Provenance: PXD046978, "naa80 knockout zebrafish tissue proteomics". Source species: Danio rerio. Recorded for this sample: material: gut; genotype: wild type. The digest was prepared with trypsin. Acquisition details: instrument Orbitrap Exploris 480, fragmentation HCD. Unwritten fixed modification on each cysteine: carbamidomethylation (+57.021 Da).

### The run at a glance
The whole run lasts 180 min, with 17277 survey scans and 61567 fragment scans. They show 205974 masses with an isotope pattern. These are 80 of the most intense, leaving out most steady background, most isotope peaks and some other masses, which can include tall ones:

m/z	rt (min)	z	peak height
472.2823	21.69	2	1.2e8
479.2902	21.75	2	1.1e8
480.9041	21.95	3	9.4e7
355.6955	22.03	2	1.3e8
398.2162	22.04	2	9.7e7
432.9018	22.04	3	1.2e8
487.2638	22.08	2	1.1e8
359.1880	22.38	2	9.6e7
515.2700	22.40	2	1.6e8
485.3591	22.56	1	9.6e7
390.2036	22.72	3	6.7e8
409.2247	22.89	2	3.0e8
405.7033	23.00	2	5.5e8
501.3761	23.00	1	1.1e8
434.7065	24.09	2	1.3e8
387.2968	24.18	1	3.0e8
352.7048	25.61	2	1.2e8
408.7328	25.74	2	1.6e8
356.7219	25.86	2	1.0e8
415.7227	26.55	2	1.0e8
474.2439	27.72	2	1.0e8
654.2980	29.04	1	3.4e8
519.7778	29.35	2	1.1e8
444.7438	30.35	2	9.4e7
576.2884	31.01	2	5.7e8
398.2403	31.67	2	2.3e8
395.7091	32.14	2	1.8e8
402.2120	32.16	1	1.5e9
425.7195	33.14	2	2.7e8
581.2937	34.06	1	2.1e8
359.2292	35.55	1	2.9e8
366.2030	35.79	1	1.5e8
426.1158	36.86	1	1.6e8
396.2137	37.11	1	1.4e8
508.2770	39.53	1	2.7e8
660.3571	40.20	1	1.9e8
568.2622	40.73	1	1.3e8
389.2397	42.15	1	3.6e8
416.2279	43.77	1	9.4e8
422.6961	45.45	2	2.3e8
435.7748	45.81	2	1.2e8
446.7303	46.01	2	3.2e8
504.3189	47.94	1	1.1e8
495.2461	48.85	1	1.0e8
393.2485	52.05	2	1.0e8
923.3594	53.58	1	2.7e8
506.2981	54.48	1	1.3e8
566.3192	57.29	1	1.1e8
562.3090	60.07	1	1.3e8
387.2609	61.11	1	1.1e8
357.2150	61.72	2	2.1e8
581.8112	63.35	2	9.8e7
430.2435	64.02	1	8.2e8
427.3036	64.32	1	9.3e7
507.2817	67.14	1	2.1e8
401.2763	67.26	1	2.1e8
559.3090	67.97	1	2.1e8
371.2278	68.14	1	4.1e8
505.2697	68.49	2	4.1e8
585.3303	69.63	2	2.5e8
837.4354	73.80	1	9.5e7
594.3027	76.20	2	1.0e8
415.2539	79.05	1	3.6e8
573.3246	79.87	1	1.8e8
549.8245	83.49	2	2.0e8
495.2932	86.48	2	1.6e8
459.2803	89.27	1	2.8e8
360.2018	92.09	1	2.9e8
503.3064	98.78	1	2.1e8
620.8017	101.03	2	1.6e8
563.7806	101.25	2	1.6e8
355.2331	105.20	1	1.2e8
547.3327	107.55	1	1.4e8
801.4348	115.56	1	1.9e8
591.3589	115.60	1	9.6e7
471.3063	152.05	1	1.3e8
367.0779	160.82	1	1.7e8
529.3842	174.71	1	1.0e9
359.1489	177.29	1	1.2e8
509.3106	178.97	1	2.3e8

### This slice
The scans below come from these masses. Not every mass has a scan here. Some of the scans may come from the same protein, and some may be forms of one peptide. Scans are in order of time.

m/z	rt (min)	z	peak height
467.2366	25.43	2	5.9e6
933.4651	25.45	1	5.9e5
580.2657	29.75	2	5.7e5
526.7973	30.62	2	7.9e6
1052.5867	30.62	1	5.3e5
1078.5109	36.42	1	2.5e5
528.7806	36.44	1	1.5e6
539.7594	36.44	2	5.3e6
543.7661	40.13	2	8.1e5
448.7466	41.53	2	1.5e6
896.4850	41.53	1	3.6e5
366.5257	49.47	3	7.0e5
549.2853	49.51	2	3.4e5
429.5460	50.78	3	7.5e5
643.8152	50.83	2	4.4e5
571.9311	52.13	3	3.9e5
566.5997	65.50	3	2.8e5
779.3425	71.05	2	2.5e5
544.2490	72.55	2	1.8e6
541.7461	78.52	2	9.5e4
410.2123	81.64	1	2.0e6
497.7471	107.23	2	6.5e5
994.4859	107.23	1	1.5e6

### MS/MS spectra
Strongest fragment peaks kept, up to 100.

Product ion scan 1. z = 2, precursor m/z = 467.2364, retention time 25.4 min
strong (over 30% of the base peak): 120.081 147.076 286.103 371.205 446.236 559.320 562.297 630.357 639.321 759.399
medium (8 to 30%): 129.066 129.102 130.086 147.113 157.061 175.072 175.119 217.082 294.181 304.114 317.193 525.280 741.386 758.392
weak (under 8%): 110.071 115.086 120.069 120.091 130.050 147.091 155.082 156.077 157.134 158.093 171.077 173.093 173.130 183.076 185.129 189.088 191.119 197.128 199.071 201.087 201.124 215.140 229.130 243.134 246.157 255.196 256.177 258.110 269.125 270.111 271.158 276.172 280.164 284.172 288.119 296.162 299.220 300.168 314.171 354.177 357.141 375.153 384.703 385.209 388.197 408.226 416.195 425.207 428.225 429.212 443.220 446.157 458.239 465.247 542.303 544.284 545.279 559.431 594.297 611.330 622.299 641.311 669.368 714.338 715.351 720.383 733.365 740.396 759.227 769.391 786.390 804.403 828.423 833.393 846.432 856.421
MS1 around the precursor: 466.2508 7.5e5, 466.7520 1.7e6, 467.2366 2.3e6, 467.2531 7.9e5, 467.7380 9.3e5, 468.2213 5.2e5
What it could be:
* SSEALEAAR (prob. 0.99)
Fragment ions: y6 630.36 | y5 559.32 | y7 759.40 | y4 446.24 | a2 147.08 | b3-18 286.10 | b2 175.07 | y3 317.19 | b2-18 157.06 | y1 175.12 | b3 304.11 | y7-18 741.39 | internal SE 217.08 | b4 375.15 | internal EA 201.09 | internal SEA 288.12 | internal SE-18 199.07 | b4-18 357.14 | y4-18 428.23 | y8 846.43 | internal EAL 314.17 | y2 246.16 | internal LE-28 215.14 | internal SE-28 189.09 | internal LE 243.13 | internal AL-28 157.13 | y2-17 229.13 | y4-17 429.21 | internal EA-28 173.09 | y8-18 828.42 | y5^2+ 280.16 | y3-17 300.17 | y1-17 158.09 | internal ALEA 385.21 | internal EA-18 183.08 | internal EAL-18 296.16 | internal AL 185.13 | y5-18^2+ 271.16 | internal SEA-18 270.11

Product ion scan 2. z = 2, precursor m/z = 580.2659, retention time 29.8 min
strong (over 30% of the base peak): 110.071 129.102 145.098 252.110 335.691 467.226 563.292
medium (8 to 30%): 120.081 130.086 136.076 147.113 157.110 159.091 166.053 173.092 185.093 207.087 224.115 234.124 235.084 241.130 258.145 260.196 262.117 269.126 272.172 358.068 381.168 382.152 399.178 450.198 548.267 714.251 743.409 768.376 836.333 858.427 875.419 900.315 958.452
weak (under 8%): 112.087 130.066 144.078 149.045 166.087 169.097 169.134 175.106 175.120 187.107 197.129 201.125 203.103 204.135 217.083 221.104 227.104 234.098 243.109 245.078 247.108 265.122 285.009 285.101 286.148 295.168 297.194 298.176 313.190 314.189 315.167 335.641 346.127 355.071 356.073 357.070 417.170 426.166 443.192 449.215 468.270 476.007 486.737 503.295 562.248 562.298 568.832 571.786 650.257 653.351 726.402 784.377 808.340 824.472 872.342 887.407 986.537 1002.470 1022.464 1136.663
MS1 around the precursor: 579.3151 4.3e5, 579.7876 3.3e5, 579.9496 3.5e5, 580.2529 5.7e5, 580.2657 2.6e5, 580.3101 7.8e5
What it could be:
* HM[Oxidation]QEDGWIK (prob. 0.70)
* other (prob. 0.30)
Fragment ions: H immonium 110.07 | y1-18 129.10 | precursor-64^2+ 548.27 | y1 147.11 | y1-17 130.09 | y7 875.42 | b7 900.32 | b6 714.25 | b7-64 836.33 | y2 260.20 | W immonium 159.09 | y8 1022.46 | b2-64 221.10 | y4 503.30 | b2 285.10 | b6-64 650.26

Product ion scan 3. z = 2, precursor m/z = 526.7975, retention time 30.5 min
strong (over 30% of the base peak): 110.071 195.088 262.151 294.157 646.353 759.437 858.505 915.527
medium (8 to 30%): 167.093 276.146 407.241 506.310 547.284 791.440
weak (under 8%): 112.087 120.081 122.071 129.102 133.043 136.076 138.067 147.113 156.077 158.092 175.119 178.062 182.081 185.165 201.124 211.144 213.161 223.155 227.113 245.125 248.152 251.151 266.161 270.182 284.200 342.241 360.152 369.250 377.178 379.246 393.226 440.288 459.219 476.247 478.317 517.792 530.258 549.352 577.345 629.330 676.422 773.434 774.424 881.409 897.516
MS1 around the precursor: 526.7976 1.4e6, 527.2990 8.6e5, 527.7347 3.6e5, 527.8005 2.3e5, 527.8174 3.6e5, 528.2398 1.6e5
What it could be:
* HGVIVAVDSR (prob. 0.99)
Fragment ions: H immonium 110.07 | y9 915.53 | y2 262.15 | b2 195.09 | y7 759.44 | y8 858.51 | b3 294.16 | y6 646.35 | b3-18 276.15 | b4 407.24 | y5 547.28 | b8 791.44 | b5 506.31 | a2 167.09 | precursor-18^2+ 517.79 | b6 577.35 | a4 379.25 | y1 175.12 | a3 266.16 | y4 476.25 | a5 478.32 | internal GVI 270.18 | b8-18 773.43 | y2-17 245.13 | y3 377.18 | y1-17 158.09 | y3-17 360.15 | internal VI 213.16 | y5-17 530.26 | internal VI-28 185.17 | y9-18 897.52 | a6 549.35 | y6-17 629.33 | y4-17 459.22 | internal GVIV 369.25 | R-17 immonium 112.09 | internal IVA 284.20

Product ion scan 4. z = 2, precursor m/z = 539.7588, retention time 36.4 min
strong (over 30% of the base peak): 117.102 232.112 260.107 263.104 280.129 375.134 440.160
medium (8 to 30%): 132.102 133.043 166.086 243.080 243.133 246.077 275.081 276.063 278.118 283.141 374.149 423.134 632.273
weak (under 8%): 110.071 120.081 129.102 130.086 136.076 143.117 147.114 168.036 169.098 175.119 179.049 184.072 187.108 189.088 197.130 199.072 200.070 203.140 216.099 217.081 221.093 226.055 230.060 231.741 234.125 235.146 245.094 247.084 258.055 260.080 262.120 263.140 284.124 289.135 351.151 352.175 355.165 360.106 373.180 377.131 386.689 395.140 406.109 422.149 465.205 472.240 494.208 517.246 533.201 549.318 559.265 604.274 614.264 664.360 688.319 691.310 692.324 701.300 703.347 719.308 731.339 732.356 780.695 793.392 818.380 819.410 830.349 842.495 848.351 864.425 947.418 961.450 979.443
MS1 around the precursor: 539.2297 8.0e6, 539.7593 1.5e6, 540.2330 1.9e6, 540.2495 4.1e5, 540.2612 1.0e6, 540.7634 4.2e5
What it could be:
* VCKEDVSEL (prob. 0.99)
Fragment ions: b2 260.11 | a2 232.11 | y1 132.10 | y2-18 243.13 | b5 632.27 | C(cam) immonium 133.04 | y7 819.41 | b6 731.34 | y8 979.44 | b8 947.42 | internal KEDV 472.24 | y6 691.31 | b7 818.38 | internal CKED 533.20 | b4 517.25 | a5 604.27 | b8-18^2+ 465.21 | b5-18 614.26 | a6 703.35

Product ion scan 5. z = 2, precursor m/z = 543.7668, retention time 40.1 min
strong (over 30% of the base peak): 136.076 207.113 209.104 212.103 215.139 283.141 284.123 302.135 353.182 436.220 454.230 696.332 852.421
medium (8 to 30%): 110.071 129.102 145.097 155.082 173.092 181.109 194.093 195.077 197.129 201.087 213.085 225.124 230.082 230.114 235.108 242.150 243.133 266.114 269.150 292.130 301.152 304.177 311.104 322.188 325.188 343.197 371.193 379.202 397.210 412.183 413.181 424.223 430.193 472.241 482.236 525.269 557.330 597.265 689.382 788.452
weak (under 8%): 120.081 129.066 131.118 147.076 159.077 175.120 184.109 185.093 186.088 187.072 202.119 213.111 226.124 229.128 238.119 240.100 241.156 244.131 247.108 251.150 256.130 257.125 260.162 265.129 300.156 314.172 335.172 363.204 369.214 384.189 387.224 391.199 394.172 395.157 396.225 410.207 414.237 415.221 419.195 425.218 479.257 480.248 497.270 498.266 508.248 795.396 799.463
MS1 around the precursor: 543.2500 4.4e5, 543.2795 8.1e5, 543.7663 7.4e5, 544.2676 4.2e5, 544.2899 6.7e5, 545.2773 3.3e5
What it could be:
* AYGVVDSGYR (prob. 0.99)
Fragment ions: y8 852.42 | Y immonium 136.08 | a2 207.11 | y6 696.33 | y4 482.24 | b3 292.13 | y5 597.27 | b2 235.11 | y7 795.40 | a4 363.20 | y1 175.12 | y9^2+ 508.25 | b4 391.20

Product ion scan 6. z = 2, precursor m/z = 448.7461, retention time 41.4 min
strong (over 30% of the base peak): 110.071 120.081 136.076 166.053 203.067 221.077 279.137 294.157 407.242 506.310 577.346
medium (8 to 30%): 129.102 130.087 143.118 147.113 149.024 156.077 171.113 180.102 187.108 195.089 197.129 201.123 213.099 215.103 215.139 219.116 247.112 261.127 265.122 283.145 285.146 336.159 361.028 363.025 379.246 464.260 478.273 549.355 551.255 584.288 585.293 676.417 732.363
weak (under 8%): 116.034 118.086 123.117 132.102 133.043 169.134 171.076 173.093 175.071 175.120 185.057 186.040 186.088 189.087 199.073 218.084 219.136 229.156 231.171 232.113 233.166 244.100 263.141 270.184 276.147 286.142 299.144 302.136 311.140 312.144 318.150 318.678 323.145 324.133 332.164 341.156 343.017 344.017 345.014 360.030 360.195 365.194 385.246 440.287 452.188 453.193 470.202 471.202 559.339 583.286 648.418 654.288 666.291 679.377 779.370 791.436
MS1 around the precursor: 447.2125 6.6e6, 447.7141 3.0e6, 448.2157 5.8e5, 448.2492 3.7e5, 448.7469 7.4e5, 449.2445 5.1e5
Against scan 3, the neutral mass is about 156.10 Da lighter. The peaks in common include scan 3's b2, b3, b4, b5, b6 and b8. Moved by the same mass: scan 3's y3 to 221.08 (y2 here).
What it could be:
* HGVIVAVDS (prob. 0.99)
Fragment ions: b6 577.35 | b5 506.31 | b4 407.24 | y2-18 203.07 | y2 221.08 | H immonium 110.07 | b3 294.16 | b2 195.09 | a6 549.36 | b7 676.42 | a4 379.25 | b3-18 276.15 | a7 648.42 | internal AVD 286.14 | internal GVI 270.18 | b8 791.44 | y3-18 302.14 | b6-18 559.34

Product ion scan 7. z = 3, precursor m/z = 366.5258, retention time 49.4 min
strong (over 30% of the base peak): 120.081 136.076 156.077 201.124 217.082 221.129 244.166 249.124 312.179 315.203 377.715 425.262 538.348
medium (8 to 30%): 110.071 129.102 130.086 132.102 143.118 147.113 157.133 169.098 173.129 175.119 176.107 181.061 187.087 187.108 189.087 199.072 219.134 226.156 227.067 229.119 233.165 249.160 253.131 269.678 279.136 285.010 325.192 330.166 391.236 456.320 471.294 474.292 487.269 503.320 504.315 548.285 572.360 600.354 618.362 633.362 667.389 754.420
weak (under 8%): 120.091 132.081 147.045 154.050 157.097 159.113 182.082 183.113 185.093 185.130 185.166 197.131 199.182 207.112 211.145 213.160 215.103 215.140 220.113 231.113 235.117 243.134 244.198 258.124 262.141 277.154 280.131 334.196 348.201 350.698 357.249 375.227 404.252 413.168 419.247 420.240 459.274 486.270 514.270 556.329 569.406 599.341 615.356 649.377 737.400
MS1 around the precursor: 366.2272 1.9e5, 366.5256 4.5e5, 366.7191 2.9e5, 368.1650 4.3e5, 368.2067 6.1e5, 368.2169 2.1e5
What it could be:
* EDVSELIHR (prob. 0.99)
Fragment ions: y4 538.35 | y3 425.26 | y6^2+ 377.72 | y2 312.18 | a2 217.08 | y6 754.42 | y1 175.12 | H immonium 110.07 | b2-18 227.07 | y5 667.39 | y4^2+ 269.68 | y5-18^2+ 325.19 | internal SEL 330.17 | y5^2+ 334.20 | b4-18 413.17 | y5-18 649.38 | y6-17 737.40

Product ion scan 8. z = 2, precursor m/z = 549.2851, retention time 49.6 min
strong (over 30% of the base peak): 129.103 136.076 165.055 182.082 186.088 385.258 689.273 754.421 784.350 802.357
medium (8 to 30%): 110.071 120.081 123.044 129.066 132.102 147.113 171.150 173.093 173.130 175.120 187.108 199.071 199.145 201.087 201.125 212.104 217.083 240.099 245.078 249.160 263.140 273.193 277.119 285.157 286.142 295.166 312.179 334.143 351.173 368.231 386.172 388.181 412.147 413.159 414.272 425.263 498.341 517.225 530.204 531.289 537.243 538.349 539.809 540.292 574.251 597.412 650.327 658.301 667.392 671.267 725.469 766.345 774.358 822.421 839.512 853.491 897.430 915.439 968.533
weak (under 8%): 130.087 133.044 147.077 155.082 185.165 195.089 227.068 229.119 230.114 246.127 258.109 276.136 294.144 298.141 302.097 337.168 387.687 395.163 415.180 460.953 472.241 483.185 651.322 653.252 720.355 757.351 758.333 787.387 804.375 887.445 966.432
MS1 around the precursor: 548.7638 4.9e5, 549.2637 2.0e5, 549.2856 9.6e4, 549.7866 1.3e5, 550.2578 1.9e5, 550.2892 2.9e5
Same neutral mass as scan 7, at another charge and at about the same time. Recurring here: that scan's y1, y2, y3, y4, y5 and y6.
What it could be:
* EDVSELIHR (prob. 0.90)
Fragment ions: y6 754.42 | y1 175.12 | b2 245.08 | H immonium 110.07 | y4 538.35 | y3 425.26 | y5 667.39 | a2 217.08 | y7 853.49 | y2 312.18 | b2-18 227.07
Probable second peptide in the scan: QENGAVIPLR (2+), giving b2 258.11 | y3 385.26 | y4 498.34 | y5 597.41 | y7 725.47 | y8 839.51

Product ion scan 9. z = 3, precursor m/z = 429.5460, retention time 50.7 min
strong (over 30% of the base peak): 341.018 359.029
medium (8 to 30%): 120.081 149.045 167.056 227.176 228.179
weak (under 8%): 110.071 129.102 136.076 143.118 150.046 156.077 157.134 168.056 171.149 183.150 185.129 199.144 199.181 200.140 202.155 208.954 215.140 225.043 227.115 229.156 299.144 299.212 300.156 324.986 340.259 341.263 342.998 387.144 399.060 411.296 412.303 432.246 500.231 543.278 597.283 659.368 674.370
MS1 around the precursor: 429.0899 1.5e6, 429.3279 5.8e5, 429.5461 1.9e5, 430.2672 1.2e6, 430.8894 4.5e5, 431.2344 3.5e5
What it could be:
* AKVDEFPLCAH (prob. 0.90)
Fragment ions: F immonium 120.08 | y1 156.08 | y5^2+ 299.14 | y4 500.23 | y5 597.28 | H immonium 110.07 | y3 387.14 | b3 299.21 | b5 543.28 | y2 227.12 | b2 200.14

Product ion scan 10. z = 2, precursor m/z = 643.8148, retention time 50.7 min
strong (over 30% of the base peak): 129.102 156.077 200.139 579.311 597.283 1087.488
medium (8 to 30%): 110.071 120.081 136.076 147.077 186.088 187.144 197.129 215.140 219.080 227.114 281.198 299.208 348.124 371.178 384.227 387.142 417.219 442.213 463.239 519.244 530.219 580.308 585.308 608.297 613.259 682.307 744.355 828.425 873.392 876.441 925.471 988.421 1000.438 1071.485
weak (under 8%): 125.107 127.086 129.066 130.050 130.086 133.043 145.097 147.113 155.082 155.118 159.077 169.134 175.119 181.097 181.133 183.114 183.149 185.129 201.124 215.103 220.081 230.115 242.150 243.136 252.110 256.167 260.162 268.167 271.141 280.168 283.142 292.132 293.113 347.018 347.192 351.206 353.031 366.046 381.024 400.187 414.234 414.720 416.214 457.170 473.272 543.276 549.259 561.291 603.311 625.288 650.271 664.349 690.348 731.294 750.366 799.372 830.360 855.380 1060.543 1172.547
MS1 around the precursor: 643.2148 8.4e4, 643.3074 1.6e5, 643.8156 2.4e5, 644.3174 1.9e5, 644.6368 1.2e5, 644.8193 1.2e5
The same neutral mass as scan 9, in a different charge state and at about the same time. The peaks in common include scan 9's b2, b3, b5, y1, y2, y3 and y5.
What it could be:
* AKVDEFPLCAH (prob. 0.99)
Fragment ions: y5 597.28 | y1 156.08 | b2 200.14 | y9 1087.49 | y8 988.42 | y6 744.36 | y3 387.14 | H immonium 110.07 | b3 299.21 | internal PLC 371.18 | y2 227.11 | b3-18 281.20 | y7 873.39 | internal PLCA 442.21 | F immonium 120.08 | y10^2+ 608.30 | b2-17 183.11 | b6 690.35 | C(cam) immonium 133.04 | y7-18 855.38 | b5 543.28 | b4 414.23

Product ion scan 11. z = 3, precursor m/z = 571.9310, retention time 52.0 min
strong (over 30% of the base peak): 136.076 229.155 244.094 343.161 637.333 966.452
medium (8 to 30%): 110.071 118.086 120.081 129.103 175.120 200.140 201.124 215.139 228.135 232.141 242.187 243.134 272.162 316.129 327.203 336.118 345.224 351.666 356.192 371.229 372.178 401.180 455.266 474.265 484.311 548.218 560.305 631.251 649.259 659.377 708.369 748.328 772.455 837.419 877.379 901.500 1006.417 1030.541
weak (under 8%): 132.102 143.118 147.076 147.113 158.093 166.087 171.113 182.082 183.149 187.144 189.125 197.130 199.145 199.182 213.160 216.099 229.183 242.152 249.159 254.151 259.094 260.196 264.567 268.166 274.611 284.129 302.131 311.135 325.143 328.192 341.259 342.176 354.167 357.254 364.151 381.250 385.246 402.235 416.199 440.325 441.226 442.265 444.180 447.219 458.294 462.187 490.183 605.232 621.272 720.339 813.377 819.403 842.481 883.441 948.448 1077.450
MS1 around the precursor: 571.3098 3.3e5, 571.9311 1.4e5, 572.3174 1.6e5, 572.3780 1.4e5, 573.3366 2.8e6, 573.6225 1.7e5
What it could be:
* REDM[Oxidation]TVEEAYELGR (prob. 0.99)
Fragment ions: y8 966.45 | Y immonium 136.08 | y5 637.33 | b5 649.26 | y4 474.27 | y6 708.37 | b6 748.33 | y7 837.42 | y3 345.22 | b5-18 631.25 | b5-18^2+ 316.13 | b4 548.22 | b7 877.38 | y2 232.14 | b3 401.18 | y1 175.12 | b8 1006.42 | a5 621.27 | b7-64 813.38 | a6 720.34 | y8-18 948.45 | b4^2+ 274.61 | y3-17 328.19 | b9 1077.45 | y1-17 158.09 | internal EAY 364.15 | y7-18 819.40

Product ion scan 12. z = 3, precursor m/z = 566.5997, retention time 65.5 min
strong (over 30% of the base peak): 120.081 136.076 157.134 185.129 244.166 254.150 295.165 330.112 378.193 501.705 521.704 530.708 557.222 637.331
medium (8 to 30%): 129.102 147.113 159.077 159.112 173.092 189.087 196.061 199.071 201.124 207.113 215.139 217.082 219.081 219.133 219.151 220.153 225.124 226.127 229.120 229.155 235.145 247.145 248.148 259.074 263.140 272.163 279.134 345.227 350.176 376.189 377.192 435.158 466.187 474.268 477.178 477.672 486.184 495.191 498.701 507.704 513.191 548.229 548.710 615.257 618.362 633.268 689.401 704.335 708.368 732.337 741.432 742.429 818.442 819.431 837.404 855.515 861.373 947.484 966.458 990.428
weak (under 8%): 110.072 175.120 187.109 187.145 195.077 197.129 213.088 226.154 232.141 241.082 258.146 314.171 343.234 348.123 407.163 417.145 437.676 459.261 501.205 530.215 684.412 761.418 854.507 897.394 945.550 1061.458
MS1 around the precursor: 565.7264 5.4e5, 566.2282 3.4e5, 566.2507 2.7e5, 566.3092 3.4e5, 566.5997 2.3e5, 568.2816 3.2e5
Compared with scan 11, this peptide measures about 15.99 Da lighter. Shared peaks include scan 11's y1, y2, y3, y4, y5, y6, y7 and y8. Moved by the same mass: scan 11's b5 to 633.27, b6 to 732.34, b7 to 861.37, b8 to 990.43, b9 to 1061.46.
What it could be:
* REDMTVEEAYELGR (prob. 0.99)
Fragment ions: Y immonium 136.08 | y5 637.33 | y6 708.37 | y4 474.27 | b5 633.27 | b5-18 615.26 | b6 732.34 | b7 861.37 | y7 837.40 | b8 990.43 | y3 345.23 | y8 966.46 | y1 175.12 | y2 232.14 | b9 1061.46

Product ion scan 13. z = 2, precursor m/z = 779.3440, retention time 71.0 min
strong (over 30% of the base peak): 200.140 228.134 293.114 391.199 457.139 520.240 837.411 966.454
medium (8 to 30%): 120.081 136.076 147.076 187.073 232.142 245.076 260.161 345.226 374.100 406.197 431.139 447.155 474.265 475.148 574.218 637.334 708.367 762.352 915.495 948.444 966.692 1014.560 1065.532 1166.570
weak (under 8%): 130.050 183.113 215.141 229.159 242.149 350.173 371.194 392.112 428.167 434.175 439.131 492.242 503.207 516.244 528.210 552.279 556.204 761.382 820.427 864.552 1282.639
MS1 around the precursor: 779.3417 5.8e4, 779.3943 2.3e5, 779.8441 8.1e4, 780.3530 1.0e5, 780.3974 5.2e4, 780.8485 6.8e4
Relative to scan 11, the neutral mass is about 156.10 Da lighter. Recurring here: scan 11's y2, y3, y4, y5, y6, y7 and y8. Shifted by that mass: that scan's b3 to 245.08 (b2 here), b4 to 392.11 (b3 here).
What it could be:
* EDM[Oxidation]TVEEAYELGR (prob. 0.99)
Fragment ions: y8 966.45 | internal YE 293.11 | y7 837.41 | y9 1065.53 | b3-18 374.10 | b4-18 475.15 | y6 708.37 | y10 1166.57 | internal YEL 406.20 | Y immonium 136.08 | y8-18 948.44 | b2 245.08 | y2 232.14 | y5 637.33 | y3 345.23 | y4 474.27 | b5-18 574.22 | b3 392.11

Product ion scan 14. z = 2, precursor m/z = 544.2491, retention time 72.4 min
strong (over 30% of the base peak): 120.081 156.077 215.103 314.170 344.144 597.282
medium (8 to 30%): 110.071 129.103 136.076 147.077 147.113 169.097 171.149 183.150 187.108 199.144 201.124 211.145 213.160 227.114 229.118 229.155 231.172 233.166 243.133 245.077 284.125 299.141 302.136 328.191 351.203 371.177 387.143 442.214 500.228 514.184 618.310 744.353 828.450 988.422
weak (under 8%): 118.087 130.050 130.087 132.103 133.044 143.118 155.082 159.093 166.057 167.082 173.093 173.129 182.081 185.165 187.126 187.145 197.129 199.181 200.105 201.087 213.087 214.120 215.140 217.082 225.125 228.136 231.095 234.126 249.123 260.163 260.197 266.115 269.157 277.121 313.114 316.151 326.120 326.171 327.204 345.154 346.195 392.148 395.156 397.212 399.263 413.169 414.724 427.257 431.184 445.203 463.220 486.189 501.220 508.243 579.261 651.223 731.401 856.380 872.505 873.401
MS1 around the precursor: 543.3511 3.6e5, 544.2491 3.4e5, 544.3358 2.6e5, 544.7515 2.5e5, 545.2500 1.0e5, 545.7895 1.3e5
Against scan 10, the neutral mass is about 199.13 Da lighter. The peaks in common include that scan's y1, y2, y3, y5, y6, y7 and y8. Moved by the same mass: scan 10's b4 to 215.10 (b2 here), b5 to 344.14 (b3 here).
What it could be:
* VDEFPLCAH (prob. 0.99)
Fragment ions: y5 597.28 | b2 215.10 | F immonium 120.08 | b3 344.14 | y1 156.08 | a2 187.11 | y3 387.14 | y6 744.35 | internal PLCA 442.21 | internal PLC 371.18 | y5^2+ 299.14 | y8 988.42 | H immonium 110.07 | y4 500.23 | y2 227.11 | y7 873.40 | a3 316.15 | C(cam) immonium 133.04 | internal DEF 392.15

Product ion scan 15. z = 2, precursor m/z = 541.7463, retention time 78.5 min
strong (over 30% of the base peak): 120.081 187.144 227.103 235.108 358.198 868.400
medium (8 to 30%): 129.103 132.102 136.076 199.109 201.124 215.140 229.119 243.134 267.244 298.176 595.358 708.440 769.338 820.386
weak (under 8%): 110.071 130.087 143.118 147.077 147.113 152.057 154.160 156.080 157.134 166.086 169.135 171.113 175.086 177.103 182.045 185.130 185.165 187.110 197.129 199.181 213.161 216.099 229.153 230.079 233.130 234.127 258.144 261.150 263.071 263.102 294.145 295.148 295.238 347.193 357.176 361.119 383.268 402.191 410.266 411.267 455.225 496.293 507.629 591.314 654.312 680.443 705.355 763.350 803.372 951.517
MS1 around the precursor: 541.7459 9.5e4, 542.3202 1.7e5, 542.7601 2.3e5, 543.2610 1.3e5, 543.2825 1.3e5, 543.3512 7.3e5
What it could be:
* DFDNMLAEK (prob. 0.85)
* other (prob. 0.15)
Fragment ions: a2 235.11 | F immonium 120.08 | y7 820.39 | y1-18 129.10 | y3 347.19 | y1 147.11 | y2-18 258.14 | b2 263.10 | y6 705.36 | y1-17 130.09 | y5 591.31

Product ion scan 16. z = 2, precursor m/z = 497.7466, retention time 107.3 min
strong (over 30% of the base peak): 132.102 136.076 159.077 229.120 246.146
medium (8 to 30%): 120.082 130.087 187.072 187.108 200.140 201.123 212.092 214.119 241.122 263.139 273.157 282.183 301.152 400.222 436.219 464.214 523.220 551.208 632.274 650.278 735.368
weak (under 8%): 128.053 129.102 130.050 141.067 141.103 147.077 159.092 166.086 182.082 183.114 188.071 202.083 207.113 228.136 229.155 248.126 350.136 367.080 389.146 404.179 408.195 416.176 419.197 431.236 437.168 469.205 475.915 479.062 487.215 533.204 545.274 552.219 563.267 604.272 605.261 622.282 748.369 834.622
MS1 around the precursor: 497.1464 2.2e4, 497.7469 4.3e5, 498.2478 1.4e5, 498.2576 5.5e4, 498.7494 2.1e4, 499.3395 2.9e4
What it could be:
* DAYSGGVVNL (prob. 0.99)
Fragment ions: Y immonium 136.08 | a2 159.08 | y1 132.10 | y2 246.15 | y2-17 229.12 | internal SGGV 301.15 | b6 551.21 | b2 187.07 | internal VN 214.12 | b7 650.28 | b7-18 632.27 | a6 523.22 | b6-18 533.20 | b3 350.14 | y2-18 228.14 | b4 437.17 | internal SGG 202.08 | a7 622.28

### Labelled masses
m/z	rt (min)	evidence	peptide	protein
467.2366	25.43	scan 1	SSEALEAAR	rpl10
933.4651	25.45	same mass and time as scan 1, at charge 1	SSEALEAAR	rpl10
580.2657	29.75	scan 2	HM[Oxidation]QEDGWIK (uncertain)	psmb8a, if the peptide is right
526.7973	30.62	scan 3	HGVIVAVDSR	psmb8a
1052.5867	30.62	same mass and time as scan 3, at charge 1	HGVIVAVDSR	psmb8a
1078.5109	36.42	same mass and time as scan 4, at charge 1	VCKEDVSEL	psmb8a
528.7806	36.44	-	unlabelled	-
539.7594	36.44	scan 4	VCKEDVSEL	psmb8a
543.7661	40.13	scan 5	AYGVVDSGYR	psmb8a
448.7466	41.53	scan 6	HGVIVAVDS	psmb8a
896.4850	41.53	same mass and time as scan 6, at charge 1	HGVIVAVDS	psmb8a
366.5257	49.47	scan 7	EDVSELIHR	psmb8a
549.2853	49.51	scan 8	EDVSELIHR	psmb8a
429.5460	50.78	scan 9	AKVDEFPLCAH	rpl10
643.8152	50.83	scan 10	AKVDEFPLCAH	rpl10
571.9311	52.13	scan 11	REDM[Oxidation]TVEEAYELGR	psmb8a
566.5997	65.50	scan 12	REDMTVEEAYELGR	psmb8a
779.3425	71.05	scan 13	EDM[Oxidation]TVEEAYELGR	psmb8a
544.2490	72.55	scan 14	VDEFPLCAH	rpl10
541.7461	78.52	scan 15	DFDNMLAEK	rpl10
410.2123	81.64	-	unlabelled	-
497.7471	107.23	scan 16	DAYSGGVVNL	psmb8a
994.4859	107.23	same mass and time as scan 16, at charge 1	DAYSGGVVNL	psmb8a

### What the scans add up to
- Scans 1, 9, 10, 14 and 15: 4 peptides of Large ribosomal subunit protein uL16 (rpl10, Q7ZV96). These scans cover residues 41-51, 61-69 and 180-188 of its 215 residues.
- Scans 3, 4, 5, 6, 7, 8, 11, 12, 13 and 16: 8 peptides of Proteasome subunit beta (psmb8a, O57330). These scans cover residues 77-86, 202-224, 234-243 and 254-265 of its 271 residues. Scan 2 may belong here too.